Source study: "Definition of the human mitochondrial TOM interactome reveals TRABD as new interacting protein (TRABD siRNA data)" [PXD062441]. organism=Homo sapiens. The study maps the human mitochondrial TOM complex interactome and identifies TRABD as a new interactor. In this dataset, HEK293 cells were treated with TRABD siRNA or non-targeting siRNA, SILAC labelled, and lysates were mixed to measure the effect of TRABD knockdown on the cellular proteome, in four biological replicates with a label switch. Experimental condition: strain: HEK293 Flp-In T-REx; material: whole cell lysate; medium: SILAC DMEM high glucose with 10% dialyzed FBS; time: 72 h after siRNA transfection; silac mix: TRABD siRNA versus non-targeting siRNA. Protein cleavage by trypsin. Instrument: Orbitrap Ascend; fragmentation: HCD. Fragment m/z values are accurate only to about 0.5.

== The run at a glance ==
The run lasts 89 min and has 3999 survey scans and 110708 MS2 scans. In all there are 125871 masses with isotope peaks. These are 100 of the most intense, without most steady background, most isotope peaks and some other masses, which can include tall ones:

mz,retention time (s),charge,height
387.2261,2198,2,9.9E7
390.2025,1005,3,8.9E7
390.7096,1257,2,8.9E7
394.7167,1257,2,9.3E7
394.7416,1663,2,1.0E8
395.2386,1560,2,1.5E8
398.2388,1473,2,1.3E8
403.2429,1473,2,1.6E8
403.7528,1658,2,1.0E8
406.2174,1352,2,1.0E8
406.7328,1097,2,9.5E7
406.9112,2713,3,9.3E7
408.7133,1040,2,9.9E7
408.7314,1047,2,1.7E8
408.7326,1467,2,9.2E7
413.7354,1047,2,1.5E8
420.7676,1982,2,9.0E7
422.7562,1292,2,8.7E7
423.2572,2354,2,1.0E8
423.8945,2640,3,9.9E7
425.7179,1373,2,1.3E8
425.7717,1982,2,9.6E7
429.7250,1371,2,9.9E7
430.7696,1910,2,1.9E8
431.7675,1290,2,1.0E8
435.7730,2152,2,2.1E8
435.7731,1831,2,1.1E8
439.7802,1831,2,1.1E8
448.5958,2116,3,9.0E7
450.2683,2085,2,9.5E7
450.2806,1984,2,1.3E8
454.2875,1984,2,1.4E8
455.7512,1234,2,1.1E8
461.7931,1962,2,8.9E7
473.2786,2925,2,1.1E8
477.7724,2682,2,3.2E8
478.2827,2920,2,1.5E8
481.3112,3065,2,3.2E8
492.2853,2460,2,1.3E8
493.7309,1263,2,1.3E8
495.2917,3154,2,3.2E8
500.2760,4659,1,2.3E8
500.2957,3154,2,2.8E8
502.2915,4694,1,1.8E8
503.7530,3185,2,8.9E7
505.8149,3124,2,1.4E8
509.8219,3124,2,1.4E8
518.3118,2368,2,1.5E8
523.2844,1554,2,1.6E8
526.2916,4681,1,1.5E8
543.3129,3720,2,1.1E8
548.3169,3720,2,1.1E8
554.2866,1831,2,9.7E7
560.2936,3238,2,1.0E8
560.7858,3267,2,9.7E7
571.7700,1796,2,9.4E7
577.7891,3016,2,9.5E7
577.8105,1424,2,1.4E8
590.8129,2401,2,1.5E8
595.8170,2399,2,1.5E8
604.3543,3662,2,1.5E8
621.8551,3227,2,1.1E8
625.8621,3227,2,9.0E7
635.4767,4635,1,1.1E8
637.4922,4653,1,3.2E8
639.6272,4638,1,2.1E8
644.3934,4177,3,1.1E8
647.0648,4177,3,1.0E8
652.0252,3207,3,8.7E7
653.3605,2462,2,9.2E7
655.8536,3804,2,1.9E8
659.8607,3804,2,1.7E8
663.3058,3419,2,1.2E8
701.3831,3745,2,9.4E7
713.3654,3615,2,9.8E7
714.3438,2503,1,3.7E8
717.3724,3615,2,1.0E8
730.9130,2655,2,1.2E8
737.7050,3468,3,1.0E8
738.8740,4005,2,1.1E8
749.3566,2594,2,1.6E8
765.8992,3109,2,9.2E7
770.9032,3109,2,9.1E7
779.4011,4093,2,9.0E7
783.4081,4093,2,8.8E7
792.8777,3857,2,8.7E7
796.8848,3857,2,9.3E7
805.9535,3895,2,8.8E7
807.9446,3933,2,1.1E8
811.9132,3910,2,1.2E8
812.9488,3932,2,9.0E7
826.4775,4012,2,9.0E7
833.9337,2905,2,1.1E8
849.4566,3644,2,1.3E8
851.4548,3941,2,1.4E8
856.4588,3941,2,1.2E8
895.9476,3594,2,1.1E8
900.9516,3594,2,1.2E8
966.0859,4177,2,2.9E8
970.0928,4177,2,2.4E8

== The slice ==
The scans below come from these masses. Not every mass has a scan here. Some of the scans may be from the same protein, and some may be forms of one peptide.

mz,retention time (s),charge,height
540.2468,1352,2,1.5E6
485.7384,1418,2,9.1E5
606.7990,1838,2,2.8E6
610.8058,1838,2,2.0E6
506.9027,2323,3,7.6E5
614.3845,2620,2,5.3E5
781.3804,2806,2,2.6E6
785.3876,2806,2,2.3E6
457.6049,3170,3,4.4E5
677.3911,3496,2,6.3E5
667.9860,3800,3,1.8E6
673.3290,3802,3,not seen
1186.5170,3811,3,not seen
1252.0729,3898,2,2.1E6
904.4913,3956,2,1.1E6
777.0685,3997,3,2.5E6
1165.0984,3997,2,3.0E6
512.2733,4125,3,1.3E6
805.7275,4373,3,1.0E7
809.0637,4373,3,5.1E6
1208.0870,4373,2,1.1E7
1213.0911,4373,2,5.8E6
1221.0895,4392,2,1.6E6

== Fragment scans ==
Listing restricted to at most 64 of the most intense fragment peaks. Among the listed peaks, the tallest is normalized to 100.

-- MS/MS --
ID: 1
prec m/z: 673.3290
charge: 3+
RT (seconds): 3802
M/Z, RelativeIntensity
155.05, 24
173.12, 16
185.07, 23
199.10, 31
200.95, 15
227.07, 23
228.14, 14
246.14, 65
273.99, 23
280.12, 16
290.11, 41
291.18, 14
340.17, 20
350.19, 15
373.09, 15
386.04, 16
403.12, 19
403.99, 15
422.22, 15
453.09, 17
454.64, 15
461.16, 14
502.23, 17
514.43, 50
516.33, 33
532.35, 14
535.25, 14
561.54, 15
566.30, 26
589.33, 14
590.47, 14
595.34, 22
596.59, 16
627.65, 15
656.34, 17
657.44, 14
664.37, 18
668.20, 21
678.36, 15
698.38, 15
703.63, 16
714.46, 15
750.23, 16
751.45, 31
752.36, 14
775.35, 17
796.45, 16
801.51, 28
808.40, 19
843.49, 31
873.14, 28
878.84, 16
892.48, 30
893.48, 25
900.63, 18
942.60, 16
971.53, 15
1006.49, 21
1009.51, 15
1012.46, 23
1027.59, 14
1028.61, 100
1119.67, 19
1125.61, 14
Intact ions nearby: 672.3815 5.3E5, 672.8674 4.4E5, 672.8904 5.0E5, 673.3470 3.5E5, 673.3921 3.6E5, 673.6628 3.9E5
Fragment assignments:
mz,ion
155.05,y1
246.14,a2
273.99,b2
403.12,b3
516.33,b4
627.65,y10^2
678.36,y11^2
808.40,y13^2
873.14,y14^2
1006.49,b8
1012.46,y8
1125.61,y9
First choice: C[Carbamidomethyl]LELFTELAEDK[Label:13C(6)15N(2)]ENYK[Label:13C(6)15N(2)] (99%)

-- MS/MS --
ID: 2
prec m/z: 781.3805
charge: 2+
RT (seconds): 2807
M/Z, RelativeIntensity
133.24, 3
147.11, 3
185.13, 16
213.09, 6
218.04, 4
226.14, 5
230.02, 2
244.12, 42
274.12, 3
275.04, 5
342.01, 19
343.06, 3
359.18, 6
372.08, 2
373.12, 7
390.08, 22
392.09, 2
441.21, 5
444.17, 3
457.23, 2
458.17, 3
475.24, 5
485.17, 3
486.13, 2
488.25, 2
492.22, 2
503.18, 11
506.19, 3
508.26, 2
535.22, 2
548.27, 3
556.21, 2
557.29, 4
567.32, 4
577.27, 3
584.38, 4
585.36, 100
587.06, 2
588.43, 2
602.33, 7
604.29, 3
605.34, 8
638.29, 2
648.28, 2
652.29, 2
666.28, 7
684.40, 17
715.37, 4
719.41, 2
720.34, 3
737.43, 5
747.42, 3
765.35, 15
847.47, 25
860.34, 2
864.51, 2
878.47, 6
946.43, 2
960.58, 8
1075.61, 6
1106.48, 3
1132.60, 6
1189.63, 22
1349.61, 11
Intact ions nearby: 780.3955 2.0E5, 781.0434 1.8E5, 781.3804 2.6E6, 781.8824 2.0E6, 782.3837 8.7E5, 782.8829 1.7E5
Fragment assignments:
mz,ion
147.11,y1
185.13,a2
213.09,b2
226.14,y2-H2O
244.12,y2
359.18,y3
373.12,b3
488.25,y4
567.32,y5-H2O
584.38,b6-H2O
585.36,y5
602.33,b6
684.40,y6
715.37,b7
847.47,y7
878.47,b8
960.58,y8
1075.61,y9
1132.60,y10
1189.63,y11
1349.61,y12
First choice: VLC[Carbamidomethyl]GGDIYVPEDPK (99%)

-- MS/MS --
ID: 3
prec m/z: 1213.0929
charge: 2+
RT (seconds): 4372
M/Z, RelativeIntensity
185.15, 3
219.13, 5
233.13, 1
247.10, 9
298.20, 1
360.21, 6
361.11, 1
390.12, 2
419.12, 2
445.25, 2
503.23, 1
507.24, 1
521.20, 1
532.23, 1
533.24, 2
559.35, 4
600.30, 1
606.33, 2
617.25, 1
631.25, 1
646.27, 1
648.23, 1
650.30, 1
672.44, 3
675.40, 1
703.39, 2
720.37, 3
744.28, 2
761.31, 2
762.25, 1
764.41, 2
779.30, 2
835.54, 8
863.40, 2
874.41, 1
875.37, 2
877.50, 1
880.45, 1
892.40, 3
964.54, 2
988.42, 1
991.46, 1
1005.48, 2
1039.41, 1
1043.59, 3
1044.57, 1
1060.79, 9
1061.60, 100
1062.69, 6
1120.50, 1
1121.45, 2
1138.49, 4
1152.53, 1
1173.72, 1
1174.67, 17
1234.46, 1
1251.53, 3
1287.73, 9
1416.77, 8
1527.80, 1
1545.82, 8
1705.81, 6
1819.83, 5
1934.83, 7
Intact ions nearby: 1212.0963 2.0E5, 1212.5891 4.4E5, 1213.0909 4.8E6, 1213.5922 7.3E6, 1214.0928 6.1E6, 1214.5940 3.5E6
Fragment assignments:
mz,ion
185.15,y1
219.13,a2
247.10,b2
298.20,y2
360.21,b3
361.11,b3 M+1
445.25,y3
559.35,y4
606.33,b5
672.44,y5
703.39,b6-NH3
720.37,b6
764.41,y12-H2O^2
835.54,y6
964.54,y7
1043.59,y8-H2O
1061.60,y8
1062.69,y8 M+1
1121.45,b9-NH3
1138.49,b9
1174.67,y9
1251.53,b10
1287.73,y10
1416.77,y11
1545.82,y12
1705.81,y13
1819.83,y14
1934.83,y15
First choice: VFIMDNC[Carbamidomethyl]EELIPEYLNFIR[Label:13C(6)15N(4)] (99%)

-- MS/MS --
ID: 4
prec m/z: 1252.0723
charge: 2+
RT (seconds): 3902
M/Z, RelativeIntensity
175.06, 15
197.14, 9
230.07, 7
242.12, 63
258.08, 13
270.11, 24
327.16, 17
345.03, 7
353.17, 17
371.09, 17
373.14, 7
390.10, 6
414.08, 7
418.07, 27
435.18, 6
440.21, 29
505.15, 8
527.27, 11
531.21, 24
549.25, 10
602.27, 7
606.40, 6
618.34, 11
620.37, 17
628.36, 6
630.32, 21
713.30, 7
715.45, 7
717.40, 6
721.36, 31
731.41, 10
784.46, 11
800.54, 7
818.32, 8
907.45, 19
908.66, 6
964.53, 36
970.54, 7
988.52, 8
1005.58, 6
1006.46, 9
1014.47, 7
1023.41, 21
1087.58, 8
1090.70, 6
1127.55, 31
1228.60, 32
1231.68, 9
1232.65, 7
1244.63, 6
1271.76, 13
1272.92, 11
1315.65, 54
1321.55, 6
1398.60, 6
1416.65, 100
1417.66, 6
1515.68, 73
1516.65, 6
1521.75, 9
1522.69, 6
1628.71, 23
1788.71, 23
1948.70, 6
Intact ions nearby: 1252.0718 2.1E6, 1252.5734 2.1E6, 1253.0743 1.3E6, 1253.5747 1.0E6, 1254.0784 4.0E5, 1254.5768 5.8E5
Fragment assignments:
mz,ion
175.06,y1
242.12,a2
270.11,b2
353.17,b3-H2O
371.09,b3
418.07,y3-NH3
435.18,y3
440.21,b4-H2O
527.27,a5
531.21,y4-H2O
549.25,y4
602.27,y5-H2O
620.37,y5
715.45,b6
721.36,y6
907.45,y7
964.53,y8
970.54,b8-H2O
988.52,b8
1014.47,y17-H2O^2
1023.41,y17^2
1087.58,b9
1127.55,y9
1228.60,y10
1315.65,y11
1398.60,y12-H2O
1416.65,y12
1417.66,y12 M+1
1515.68,y13
1516.65,y13 M+1
1521.75,b13-H2O
1522.69,b13-H2O M+1
1628.71,y14
1788.71,y15
1948.70,y16
First choice: [Carbamidomethyl]-LVTSPC[Carbamidomethyl]C[Carbamidomethyl]IVTSTYGWTANMER (45%)

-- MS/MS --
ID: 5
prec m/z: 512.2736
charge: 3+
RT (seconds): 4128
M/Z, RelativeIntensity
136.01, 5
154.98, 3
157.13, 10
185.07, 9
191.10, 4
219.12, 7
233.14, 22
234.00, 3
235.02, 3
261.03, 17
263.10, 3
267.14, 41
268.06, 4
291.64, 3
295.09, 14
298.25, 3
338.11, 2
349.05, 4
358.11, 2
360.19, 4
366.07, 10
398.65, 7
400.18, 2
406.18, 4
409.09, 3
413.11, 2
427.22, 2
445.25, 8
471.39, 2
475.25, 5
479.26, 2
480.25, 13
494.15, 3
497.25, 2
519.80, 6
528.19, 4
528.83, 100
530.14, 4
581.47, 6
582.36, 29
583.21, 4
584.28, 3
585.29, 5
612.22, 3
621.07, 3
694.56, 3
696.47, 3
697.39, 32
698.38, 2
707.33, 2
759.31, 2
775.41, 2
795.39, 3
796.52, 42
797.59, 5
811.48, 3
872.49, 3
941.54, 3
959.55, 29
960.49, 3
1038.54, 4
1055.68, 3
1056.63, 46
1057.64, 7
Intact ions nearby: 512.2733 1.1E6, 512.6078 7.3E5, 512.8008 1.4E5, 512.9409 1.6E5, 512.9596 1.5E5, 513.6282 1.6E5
Fragment assignments:
mz,ion
136.01,imm(Y)
185.07,y1
267.14,a2
295.09,b2
298.25,y2
366.07,b3
445.25,y3
479.26,b4
480.25,y7^2
528.83,y8^2
582.36,y4
583.21,y4 M+1
621.07,y10^2
694.56,y11^2
697.39,y5
698.38,y5 M+1
796.52,y6
797.59,y6 M+1
959.55,y7
960.49,y7 M+1
1056.63,y8
1057.64,y8 M+1
First choice: FFALPYVDHFLR[Label:13C(6)15N(4)] (99%)

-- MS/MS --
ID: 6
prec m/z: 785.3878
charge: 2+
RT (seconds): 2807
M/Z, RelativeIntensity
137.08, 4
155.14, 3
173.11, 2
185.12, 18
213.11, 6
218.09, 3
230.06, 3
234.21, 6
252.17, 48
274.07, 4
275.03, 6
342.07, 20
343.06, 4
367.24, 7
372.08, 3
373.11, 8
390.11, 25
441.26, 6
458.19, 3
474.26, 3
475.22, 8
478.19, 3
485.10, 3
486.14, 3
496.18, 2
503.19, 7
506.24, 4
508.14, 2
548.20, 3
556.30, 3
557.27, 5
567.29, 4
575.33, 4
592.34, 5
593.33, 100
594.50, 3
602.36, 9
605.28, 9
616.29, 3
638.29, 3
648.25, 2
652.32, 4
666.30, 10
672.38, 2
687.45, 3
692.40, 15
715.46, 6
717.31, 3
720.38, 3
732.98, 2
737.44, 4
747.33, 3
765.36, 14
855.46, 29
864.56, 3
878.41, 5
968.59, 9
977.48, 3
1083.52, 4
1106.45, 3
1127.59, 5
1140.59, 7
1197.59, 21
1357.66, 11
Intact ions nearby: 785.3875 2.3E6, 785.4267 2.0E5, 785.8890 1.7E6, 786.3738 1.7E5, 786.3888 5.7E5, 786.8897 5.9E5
Compared with scan 2, this peptide measures about 8.01 Da heavier. Shared peaks include that scan's b2, b3, b6, b7 and b8. Moved by the same mass: scan 2's y1 to 155.14, y2 to 252.17, y3 to 367.24, y4 to 496.18, y5 to 593.33.
Fragment assignments:
mz,ion
137.08,y1-H2O
155.14,y1
185.12,a2
213.11,b2
234.21,y2-H2O
252.17,y2
367.24,y3
373.11,b3
478.19,y4-H2O
496.18,y4
575.33,y5-H2O
593.33,y5
594.50,y5 M+1
602.36,b6
687.45,a7
692.40,y6
715.46,b7
855.46,y7
878.41,b8
968.59,y8
977.48,b9
1083.52,y9
1140.59,y10
1197.59,y11
1357.66,y12
First choice: VLC[Carbamidomethyl]GGDIYVPEDPK[Label:13C(6)15N(2)] (99%)

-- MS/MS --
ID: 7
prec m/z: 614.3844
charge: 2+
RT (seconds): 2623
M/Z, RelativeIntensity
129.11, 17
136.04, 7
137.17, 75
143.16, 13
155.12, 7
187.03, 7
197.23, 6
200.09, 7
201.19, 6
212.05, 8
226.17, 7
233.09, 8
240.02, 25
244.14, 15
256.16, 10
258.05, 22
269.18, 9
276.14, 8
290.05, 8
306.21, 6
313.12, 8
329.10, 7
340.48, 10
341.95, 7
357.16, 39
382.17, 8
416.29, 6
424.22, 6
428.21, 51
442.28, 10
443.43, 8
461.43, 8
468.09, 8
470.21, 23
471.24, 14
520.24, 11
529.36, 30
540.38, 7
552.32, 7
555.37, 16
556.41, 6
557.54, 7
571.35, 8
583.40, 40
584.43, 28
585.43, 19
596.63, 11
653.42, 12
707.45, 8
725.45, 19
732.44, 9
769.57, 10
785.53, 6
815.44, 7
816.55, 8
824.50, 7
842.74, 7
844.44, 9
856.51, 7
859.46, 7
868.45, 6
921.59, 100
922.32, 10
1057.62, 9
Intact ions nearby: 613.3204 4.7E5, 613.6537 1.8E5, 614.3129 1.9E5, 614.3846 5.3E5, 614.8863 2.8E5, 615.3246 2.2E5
Fragment assignments:
mz,ion
137.17,y1-H2O
143.16,a2
155.12,y1
212.05,y2
269.18,y3
290.05,b3-NH3
382.17,y4
461.43,y9^2
529.36,y10^2
707.45,y7-H2O
725.45,y7
824.50,y8
921.59,y9
1057.62,y10
First choice: GIK[Label:13C(6)15N(2)]PVTLELGGK[Label:13C(6)15N(2)] (99%)

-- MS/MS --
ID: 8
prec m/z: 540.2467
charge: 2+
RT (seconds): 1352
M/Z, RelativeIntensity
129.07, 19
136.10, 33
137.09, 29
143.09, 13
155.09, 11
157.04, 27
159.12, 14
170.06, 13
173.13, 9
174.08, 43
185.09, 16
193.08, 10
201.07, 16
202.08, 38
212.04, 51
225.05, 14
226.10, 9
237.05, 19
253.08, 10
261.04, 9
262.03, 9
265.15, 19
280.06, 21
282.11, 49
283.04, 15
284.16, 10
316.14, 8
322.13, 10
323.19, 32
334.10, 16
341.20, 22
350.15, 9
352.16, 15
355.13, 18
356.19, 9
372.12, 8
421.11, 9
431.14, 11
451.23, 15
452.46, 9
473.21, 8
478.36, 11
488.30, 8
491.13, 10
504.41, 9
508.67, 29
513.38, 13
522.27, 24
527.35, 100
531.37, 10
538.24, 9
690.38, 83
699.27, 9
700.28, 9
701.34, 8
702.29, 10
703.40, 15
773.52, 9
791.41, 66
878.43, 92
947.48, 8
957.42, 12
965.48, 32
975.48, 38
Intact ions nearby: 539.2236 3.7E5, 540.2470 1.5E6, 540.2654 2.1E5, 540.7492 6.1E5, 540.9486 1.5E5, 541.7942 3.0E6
Fragment assignments:
mz,ion
136.10,imm(Y)
155.09,y1
159.12,imm(W)
174.08,a2
185.09,b2-NH3
202.08,b2
212.04,y2
323.19,y3-H2O
341.20,y3
372.12,b4-H2O
527.35,y4
531.37,parent-H2O^2
690.38,y5
791.41,y6
878.43,y7
947.48,y8-H2O
965.48,y8
First choice: NSSTYWEGK[Label:13C(6)15N(2)] (99%)

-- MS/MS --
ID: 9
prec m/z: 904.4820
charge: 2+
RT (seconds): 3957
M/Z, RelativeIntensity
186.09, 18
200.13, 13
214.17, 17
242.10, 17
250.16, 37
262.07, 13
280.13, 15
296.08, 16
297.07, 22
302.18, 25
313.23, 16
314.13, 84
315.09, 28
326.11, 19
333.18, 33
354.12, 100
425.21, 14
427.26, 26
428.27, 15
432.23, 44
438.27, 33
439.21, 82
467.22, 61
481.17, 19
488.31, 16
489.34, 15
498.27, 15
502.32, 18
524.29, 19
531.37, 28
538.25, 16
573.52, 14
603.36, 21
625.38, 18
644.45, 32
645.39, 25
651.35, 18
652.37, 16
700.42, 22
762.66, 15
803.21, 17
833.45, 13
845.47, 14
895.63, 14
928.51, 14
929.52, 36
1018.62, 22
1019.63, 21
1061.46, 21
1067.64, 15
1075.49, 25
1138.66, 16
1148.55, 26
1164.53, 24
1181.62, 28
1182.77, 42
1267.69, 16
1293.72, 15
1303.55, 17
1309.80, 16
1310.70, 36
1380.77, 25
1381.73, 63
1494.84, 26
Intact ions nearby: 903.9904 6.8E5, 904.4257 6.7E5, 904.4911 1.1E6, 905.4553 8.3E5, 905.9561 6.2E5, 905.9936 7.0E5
Fragment assignments:
mz,ion
186.09,b2
296.08,b3-H2O
297.07,b3-NH3
314.13,b3
333.18,y3
427.26,b4
432.23,y4
481.17,b5-NH3
498.27,b5
531.37,y5
644.45,y6
895.63,parent-H2O^2
1164.53,b10
1182.77,y10
1293.72,y11-NH3
1310.70,y11
1381.73,y12
1494.84,y13
First choice: NAQLAQYN[Deamidated]FILVVGEK (90%); else NAQLAQ[Deamidated]YNFILVVGEK (5%)

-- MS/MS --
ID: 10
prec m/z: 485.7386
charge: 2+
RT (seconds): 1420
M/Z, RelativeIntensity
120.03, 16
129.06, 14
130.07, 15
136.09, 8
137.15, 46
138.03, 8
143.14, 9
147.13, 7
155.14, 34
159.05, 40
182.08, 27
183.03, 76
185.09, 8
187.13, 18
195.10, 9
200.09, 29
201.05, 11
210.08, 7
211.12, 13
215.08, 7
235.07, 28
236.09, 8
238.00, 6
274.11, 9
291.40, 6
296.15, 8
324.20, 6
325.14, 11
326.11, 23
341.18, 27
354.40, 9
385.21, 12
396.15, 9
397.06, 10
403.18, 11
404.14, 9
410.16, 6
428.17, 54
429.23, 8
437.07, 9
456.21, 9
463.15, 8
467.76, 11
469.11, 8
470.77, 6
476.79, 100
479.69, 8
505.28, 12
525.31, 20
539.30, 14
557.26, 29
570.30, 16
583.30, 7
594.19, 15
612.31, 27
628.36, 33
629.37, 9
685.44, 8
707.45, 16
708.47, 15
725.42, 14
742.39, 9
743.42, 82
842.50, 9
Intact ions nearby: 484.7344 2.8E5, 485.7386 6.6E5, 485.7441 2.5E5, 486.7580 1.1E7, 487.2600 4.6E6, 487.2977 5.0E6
Fragment assignments:
mz,ion
137.15,y1-H2O
155.14,y1
159.05,imm(W)
200.09,a2
210.08,b2-H2O
211.12,b2-NH3
324.20,y2-NH3
325.14,b3-H2O
326.11,b3-NH3
341.18,y2
396.15,b4-H2O
410.16,y3-H2O
428.17,y3
429.23,y3 M+1
476.79,parent-H2O^2
525.31,b5-H2O
539.30,y4-H2O
557.26,y4
612.31,b6-H2O
628.36,y5
629.37,y5 M+1
743.42,y6
842.50,y7
First choice: QVDAESWK[Label:13C(6)15N(2)] (99%)

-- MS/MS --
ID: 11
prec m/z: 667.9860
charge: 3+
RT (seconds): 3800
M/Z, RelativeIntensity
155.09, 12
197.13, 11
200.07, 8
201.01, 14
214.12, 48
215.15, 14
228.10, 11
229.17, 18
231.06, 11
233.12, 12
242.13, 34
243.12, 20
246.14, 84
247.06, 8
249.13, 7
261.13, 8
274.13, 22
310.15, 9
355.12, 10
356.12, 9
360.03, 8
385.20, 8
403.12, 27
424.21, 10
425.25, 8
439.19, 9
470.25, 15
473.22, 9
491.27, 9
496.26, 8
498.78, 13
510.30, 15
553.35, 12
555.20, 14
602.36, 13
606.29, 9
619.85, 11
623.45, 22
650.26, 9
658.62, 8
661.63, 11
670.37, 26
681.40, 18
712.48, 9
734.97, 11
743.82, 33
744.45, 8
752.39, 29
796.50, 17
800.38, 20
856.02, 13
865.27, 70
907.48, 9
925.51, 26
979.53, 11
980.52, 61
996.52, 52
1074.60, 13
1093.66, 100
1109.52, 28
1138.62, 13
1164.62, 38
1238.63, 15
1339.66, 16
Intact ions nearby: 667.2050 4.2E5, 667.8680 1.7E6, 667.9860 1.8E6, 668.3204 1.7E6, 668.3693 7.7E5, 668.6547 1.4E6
Against scan 1, the neutral mass is about 16.03 Da lighter. Shared peaks include that scan's b2 and b3. Moved by the same mass, divided by the ion's charge: that scan's y8 to 996.52, y9 to 1109.52, y10^2 to 619.85, y11^2 to 670.37, y13^2 to 800.38.
Fragment assignments:
mz,ion
246.14,a2
274.13,b2
310.15,y2
385.20,b3-H2O
403.12,b3
424.21,y3
498.78,y8^2
553.35,y4
555.20,y9^2
619.85,y10^2
661.63,b11^2 or y11-H2O^2
670.37,y11^2
681.40,y5
743.82,y12^2
796.50,y6
800.38,y13^2
865.27,y14^2
907.48,y7-H2O
925.51,y7
996.52,y8
1109.52,y9
1238.63,y10
1339.66,y11
First choice: C[Carbamidomethyl]LELFTELAEDKENYK (99%)

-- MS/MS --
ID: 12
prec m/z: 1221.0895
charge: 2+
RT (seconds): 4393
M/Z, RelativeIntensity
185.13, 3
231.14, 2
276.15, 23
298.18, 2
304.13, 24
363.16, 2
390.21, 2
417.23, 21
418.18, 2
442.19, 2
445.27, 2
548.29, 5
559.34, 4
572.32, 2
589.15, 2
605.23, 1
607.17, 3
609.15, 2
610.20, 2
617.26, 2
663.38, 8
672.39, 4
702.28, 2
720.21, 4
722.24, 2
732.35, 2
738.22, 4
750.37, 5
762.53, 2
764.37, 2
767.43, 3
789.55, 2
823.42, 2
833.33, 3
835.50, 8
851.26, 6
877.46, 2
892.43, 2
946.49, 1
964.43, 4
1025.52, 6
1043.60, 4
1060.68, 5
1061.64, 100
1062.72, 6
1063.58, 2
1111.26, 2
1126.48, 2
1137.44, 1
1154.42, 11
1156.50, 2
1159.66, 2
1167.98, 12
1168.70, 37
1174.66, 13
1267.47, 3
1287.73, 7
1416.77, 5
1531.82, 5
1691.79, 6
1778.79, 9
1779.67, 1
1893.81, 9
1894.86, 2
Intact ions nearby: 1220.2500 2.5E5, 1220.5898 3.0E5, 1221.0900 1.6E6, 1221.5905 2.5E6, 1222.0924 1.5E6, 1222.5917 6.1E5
Relative to scan 3, this peptide measures about 15.99 Da heavier. The peaks in common include that scan's y4, y5, y6, y7, y8, y9, y10 and y11. Moved by the same mass: that scan's b9 to 1154.42, b10 to 1267.47.
Fragment assignments:
mz,ion
185.13,y1
298.18,y2
445.27,y3
559.34,y4
672.39,y5
764.37,y12-H2O^2
835.50,y6
964.43,y7
1025.52,b8
1043.60,y8-H2O
1061.64,y8
1062.72,y8 M+1
1137.44,b9-NH3
1154.42,b9
1174.66,y9
1267.47,b10
1287.73,y10
1416.77,y11
First choice: VFIM[Oxidation]DNC[Carbamidomethyl]EELIPEYLNFIR[Label:13C(6)15N(4)] (99%)

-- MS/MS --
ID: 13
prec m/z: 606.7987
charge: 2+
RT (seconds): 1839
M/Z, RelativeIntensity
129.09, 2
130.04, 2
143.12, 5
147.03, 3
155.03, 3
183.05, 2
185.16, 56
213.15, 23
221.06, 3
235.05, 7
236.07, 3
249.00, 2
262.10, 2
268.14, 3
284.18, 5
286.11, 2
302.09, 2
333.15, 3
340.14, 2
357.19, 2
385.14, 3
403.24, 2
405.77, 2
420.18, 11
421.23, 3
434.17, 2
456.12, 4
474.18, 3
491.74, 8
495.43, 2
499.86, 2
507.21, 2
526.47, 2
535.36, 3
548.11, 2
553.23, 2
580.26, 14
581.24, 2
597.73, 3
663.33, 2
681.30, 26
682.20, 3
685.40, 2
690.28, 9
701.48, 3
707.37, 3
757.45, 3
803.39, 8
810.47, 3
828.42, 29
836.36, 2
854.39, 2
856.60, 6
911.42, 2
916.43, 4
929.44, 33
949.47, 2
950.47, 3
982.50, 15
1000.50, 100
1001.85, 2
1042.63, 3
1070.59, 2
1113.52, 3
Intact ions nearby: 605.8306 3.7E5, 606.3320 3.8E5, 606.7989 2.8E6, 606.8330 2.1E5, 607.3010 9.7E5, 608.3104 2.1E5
Fragment assignments:
mz,ion
129.09,y1-H2O
130.04,y1-NH3
147.03,y1
185.16,a2
213.15,b2
284.18,b3
333.15,y3
357.19,a4
385.14,b4
403.24,y4-NH3
420.18,y4
421.23,y4 M+1
580.26,y5
581.24,y5 M+1
663.33,y6-H2O
681.30,y6
682.20,y6 M+1
828.42,y7
911.42,y8-H2O
929.44,y8
982.50,y9-H2O
1000.50,y9
1113.52,y10
First choice: VIATFTC[Carbamidomethyl]SGEK (99%)

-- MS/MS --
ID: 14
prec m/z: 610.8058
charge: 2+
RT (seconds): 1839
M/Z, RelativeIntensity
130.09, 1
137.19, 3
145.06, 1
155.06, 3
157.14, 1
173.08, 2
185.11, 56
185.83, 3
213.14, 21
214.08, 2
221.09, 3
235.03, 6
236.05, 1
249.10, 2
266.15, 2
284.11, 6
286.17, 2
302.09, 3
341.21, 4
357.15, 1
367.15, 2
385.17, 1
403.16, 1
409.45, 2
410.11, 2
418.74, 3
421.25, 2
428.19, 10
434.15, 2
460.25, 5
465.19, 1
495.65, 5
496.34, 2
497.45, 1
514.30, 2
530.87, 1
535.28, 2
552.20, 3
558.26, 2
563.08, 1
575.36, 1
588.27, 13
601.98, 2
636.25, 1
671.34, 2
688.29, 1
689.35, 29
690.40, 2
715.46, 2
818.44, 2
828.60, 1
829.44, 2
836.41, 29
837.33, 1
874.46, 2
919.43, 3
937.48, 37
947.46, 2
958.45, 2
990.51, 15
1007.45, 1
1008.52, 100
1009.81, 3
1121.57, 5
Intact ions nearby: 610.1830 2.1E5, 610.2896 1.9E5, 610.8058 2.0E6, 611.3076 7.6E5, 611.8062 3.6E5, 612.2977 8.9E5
Compared with scan 13, this peptide measures about 8.01 Da heavier. Shared peaks include that scan's b2. Shifted by that mass: scan 13's y1 to 155.06, y3 to 341.21, y4 to 428.19, y5 to 588.27, y6 to 689.35.
Fragment assignments:
mz,ion
137.19,y1-H2O
155.06,y1
185.11,a2
213.14,b2
341.21,y3
367.15,b4-H2O
418.74,y7^2
428.19,y4
460.25,y8-H2O^2
588.27,y5
601.98,parent-H2O^2
671.34,y6-H2O
689.35,y6
690.40,y6 M+1
818.44,y7-H2O
836.41,y7
837.33,y7 M+1
937.48,y8
990.51,y9-H2O
1008.52,y9
1121.57,y10
First choice: VIATFTC[Carbamidomethyl]SGEK[Label:13C(6)15N(2)] (99%)

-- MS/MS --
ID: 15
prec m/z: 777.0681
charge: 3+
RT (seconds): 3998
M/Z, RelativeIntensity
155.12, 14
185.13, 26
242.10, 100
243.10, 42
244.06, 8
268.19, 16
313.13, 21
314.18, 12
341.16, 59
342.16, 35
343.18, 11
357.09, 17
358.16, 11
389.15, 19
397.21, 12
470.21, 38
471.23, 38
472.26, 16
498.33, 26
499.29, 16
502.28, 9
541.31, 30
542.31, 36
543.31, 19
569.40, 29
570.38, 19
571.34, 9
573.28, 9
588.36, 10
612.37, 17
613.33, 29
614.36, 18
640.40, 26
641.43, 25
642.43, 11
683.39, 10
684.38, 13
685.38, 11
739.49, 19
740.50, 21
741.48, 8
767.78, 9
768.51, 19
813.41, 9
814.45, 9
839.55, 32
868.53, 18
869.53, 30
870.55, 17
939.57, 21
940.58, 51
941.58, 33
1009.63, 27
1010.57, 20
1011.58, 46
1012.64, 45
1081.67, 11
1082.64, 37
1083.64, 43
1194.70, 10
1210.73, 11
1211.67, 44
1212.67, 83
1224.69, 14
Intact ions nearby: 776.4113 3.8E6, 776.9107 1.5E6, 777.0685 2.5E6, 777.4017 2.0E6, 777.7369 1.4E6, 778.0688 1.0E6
Fragment assignments:
mz,ion
155.12,y1
185.13,b2-H2O
569.40,y11^2
573.28,b5-H2O
613.33,y12^2
768.51,y7
813.41,y16^2
839.55,y8
1009.63,y10
1010.57,y10 M+1
1224.69,y12
First choice: TTPYQIAC[Carbamidomethyl]GISQGLADNTVIAK[Label:13C(6)15N(2)] (85%)

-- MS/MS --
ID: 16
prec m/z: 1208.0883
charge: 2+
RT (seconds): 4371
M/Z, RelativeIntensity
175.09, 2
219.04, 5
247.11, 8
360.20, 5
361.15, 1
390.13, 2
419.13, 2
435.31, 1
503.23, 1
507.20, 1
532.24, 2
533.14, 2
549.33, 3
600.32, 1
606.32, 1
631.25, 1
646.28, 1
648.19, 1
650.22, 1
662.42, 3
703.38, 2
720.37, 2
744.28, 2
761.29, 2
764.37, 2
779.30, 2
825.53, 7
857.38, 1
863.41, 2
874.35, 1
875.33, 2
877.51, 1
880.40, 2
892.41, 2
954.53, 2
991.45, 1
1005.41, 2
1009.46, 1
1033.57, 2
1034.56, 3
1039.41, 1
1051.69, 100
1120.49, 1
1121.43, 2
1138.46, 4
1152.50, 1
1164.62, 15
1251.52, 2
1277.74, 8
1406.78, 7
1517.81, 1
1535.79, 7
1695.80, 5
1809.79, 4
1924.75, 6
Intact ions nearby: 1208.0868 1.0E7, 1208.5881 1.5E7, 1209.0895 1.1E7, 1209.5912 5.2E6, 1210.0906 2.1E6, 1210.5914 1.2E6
Against scan 3, the neutral mass is about 10.01 Da lighter. Recurring here: that scan's b2, b3, b5, b6, b9 and b10. Moved by the same mass: that scan's y1 to 175.09, y4 to 549.33, y5 to 662.42, y6 to 825.53, y7 to 954.53.
Fragment assignments:
mz,ion
175.09,y1
219.04,a2
247.11,b2
360.20,b3
361.15,b3 M+1
532.24,y4-NH3
549.33,y4
606.32,b5
662.42,y5
720.37,b6
825.53,y6
954.53,y7
1034.56,y8-NH3
1051.69,y8
1138.46,b9
1164.62,y9
1251.52,b10
1277.74,y10
1406.78,y11
1517.81,y12-H2O
1535.79,y12
1695.80,y13
1809.79,y14
1924.75,y15
First choice: VFIMDNC[Carbamidomethyl]EELIPEYLNFIR (99%)

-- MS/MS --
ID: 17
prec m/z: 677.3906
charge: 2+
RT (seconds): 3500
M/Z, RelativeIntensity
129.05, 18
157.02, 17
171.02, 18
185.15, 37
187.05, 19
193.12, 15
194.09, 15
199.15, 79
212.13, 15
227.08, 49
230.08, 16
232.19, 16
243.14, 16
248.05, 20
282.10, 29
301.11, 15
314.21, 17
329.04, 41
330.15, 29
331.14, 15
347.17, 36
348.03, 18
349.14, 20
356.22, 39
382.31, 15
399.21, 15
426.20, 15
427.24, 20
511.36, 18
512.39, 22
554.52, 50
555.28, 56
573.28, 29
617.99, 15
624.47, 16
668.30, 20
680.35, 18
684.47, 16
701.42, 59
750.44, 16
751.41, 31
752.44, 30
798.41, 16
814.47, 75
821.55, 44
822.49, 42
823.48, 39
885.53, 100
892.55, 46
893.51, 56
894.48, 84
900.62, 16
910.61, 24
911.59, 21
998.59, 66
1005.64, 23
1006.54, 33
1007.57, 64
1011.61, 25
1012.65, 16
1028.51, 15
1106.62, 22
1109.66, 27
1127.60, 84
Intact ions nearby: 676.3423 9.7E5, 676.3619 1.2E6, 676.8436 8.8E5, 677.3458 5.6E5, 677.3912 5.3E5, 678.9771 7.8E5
Fragment assignments:
mz,ion
185.15,y1
199.15,a2
227.08,b2
282.10,y2
356.22,b3
427.24,y3-H2O
512.39,a5
555.28,y4-H2O
573.28,y4
668.30,parent-H2O^2
701.42,y5
814.47,y6
885.53,y7
892.55,b8-NH3
998.59,y8
1109.66,y9-H2O
1127.60,y9
First choice: LLELALQQYPR[Label:13C(6)15N(4)] (99%)

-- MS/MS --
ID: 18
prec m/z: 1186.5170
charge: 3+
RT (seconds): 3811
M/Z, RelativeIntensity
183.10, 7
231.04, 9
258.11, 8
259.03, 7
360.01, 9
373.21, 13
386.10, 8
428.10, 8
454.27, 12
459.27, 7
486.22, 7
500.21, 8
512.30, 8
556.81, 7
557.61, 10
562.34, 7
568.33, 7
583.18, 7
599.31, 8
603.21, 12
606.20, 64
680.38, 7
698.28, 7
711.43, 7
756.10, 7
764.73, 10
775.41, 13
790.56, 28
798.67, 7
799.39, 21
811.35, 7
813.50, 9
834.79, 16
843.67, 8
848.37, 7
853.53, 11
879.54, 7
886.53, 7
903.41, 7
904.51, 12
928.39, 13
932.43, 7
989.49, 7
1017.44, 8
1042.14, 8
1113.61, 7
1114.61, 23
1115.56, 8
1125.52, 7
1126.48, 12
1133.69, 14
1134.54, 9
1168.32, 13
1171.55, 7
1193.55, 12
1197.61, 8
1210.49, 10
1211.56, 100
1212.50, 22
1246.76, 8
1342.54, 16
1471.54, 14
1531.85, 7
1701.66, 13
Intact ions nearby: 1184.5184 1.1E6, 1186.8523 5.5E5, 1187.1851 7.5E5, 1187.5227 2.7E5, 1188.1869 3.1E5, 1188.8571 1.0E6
Fragment assignments:
mz,ion
373.21,y3
454.27,b5
599.31,b12^2
603.21,y5
606.20,y11^2
680.38,b7-H2O
698.28,b7
775.41,y7
813.50,b8
834.79,b17-H2O^2
843.67,b17^2
879.54,b18^2
904.51,y8
928.39,b9
1017.44,y9
1114.61,y21-H2O^2 or y10
1126.48,b11
1193.55,y11-H2O
1197.61,b12
1211.56,y11
1212.50,y11 M+1
1342.54,y12
1471.54,y13
1701.66,y15
First choice: LGLGIDEDDPTADDTSAAVTEEMPPLEGDDDTSR[Label:13C(6)15N(4)] (99%)

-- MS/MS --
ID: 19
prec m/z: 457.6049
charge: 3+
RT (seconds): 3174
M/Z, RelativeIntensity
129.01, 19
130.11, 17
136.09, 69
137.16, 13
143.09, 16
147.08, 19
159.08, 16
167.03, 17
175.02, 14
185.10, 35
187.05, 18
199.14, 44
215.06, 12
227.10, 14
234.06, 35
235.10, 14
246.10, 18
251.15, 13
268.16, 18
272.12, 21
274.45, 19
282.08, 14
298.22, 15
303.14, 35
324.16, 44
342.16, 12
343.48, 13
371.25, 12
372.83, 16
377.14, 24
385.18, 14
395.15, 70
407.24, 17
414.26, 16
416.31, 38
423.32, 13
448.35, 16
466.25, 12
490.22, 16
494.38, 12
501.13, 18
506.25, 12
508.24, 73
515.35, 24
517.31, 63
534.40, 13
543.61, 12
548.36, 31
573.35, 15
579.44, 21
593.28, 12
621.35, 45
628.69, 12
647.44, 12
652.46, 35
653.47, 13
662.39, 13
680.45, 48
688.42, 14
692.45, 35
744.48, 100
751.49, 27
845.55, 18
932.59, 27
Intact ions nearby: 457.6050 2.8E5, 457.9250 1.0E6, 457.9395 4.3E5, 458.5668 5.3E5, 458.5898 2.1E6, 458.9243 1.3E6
Fragment assignments:
mz,ion
167.03,y1-H2O
185.10,y1
199.14,a2
227.10,b2
298.22,y2
324.16,b3-H2O or y5^2
342.16,b3
372.83,y6^2
423.32,y7^2
508.24,b5-H2O
515.35,y9^2
548.36,y4
647.44,y5
744.48,y6
845.55,y7
932.59,y8
First choice: LLDPSTPVHILR[Label:13C(6)15N(4)] (99%)

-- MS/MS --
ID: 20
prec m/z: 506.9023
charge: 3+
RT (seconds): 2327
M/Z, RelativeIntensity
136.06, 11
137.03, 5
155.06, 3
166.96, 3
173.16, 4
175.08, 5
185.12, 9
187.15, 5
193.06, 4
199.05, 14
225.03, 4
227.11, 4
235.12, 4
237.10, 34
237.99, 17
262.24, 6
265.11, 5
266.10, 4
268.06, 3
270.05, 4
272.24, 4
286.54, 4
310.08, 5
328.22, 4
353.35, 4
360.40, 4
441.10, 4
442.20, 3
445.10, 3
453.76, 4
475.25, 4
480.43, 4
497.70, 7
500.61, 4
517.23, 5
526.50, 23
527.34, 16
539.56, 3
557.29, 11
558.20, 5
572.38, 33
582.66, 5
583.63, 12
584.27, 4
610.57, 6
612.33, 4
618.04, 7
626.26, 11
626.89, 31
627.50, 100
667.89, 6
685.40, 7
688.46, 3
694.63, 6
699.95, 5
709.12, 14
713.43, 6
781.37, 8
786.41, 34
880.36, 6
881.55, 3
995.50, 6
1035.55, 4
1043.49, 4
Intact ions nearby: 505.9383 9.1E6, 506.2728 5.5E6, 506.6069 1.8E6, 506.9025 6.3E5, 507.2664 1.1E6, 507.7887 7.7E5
Fragment assignments:
mz,ion
136.06,imm(Y)
155.06,y1
262.24,b2
557.29,y5
558.20,y5 M+1
572.38,y10^2
781.37,y7
880.36,y8
881.55,y8 M+1
1043.49,y9
First choice: FNLTYVSHDGDDK[Label:13C(6)15N(2)] (90%)

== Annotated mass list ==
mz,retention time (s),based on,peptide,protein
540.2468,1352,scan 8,NSSTYWEGK[Label:13C(6)15N(2)],TARS1
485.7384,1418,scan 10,QVDAESWK[Label:13C(6)15N(2)],TARS1
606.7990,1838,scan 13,VIATFTC[Carbamidomethyl]SGEK,ALDH9A1
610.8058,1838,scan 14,VIATFTC[Carbamidomethyl]SGEK[Label:13C(6)15N(2)],ALDH9A1
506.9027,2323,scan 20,FNLTYVSHDGDDK[Label:13C(6)15N(2)],TARS1
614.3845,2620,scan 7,GIK[Label:13C(6)15N(2)]PVTLELGGK[Label:13C(6)15N(2)],ALDH9A1
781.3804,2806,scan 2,VLC[Carbamidomethyl]GGDIYVPEDPK,ALDH9A1
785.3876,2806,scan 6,VLC[Carbamidomethyl]GGDIYVPEDPK[Label:13C(6)15N(2)],ALDH9A1
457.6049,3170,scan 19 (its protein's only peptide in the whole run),LLDPSTPVHILR[Label:13C(6)15N(4)],DCAF16 (rests on one peptide)
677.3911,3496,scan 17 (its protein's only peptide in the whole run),LLELALQQYPR[Label:13C(6)15N(4)],DNAJC1 (rests on one peptide)
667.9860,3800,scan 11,C[Carbamidomethyl]LELFTELAEDKENYK,HSP90AA1
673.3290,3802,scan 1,C[Carbamidomethyl]LELFTELAEDK[Label:13C(6)15N(2)]ENYK[Label:13C(6)15N(2)],HSP90AA1
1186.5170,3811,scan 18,LGLGIDEDDPTADDTSAAVTEEMPPLEGDDDTSR[Label:13C(6)15N(4)],HSP90AA1
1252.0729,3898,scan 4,[Carbamidomethyl]-LVTSPC[Carbamidomethyl]C[Carbamidomethyl]IVTSTYGWTANMER (only a guess),"HSP90AA1, if the peptide is right"
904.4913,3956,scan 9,NAQLAQYN[Deamidated]FILVVGEK (site uncertain),TARS1 (or a close relative)
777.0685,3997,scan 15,TTPYQIAC[Carbamidomethyl]GISQGLADNTVIAK[Label:13C(6)15N(2)],TARS1
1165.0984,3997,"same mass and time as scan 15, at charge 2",TTPYQIAC[Carbamidomethyl]GISQGLADNTVIAK[Label:13C(6)15N(2)],TARS1
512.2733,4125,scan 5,FFALPYVDHFLR[Label:13C(6)15N(4)],MRPL47
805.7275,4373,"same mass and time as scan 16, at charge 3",VFIMDNC[Carbamidomethyl]EELIPEYLNFIR,HSP90AA1
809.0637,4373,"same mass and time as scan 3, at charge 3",VFIMDNC[Carbamidomethyl]EELIPEYLNFIR[Label:13C(6)15N(4)],HSP90AA1
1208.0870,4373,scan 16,VFIMDNC[Carbamidomethyl]EELIPEYLNFIR,HSP90AA1
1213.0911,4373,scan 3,VFIMDNC[Carbamidomethyl]EELIPEYLNFIR[Label:13C(6)15N(4)],HSP90AA1
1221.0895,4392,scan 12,VFIM[Oxidation]DNC[Carbamidomethyl]EELIPEYLNFIR[Label:13C(6)15N(4)],HSP90AA1

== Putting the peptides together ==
- Scans 1, 3, 11, 12, 16 and 18: 3 peptides of Heat shock protein HSP 90-alpha (HSP90AA1, P07900). These scans cover residues 368-386, 420-435 and 694-727 of its 732 residues. Scan 4 may belong here too.
- Scans 2, 6, 7, 13 and 14: 3 peptides of 4-trimethylaminobutyraldehyde dehydrogenase (ALDH9A1, P49189). These scans cover residues 39-49, 247-258 and 353-366 of its 494 residues.
- Scans 8, 9, 10, 15 and 20: 5 peptides of Threonine--tRNA ligase 1, cytoplasmic (TARS1, P26639). These scans cover residues 92-121, 280-288, 571-583 and 664-679 of its 723 residues. 1 of the peptides could also come from a close relative.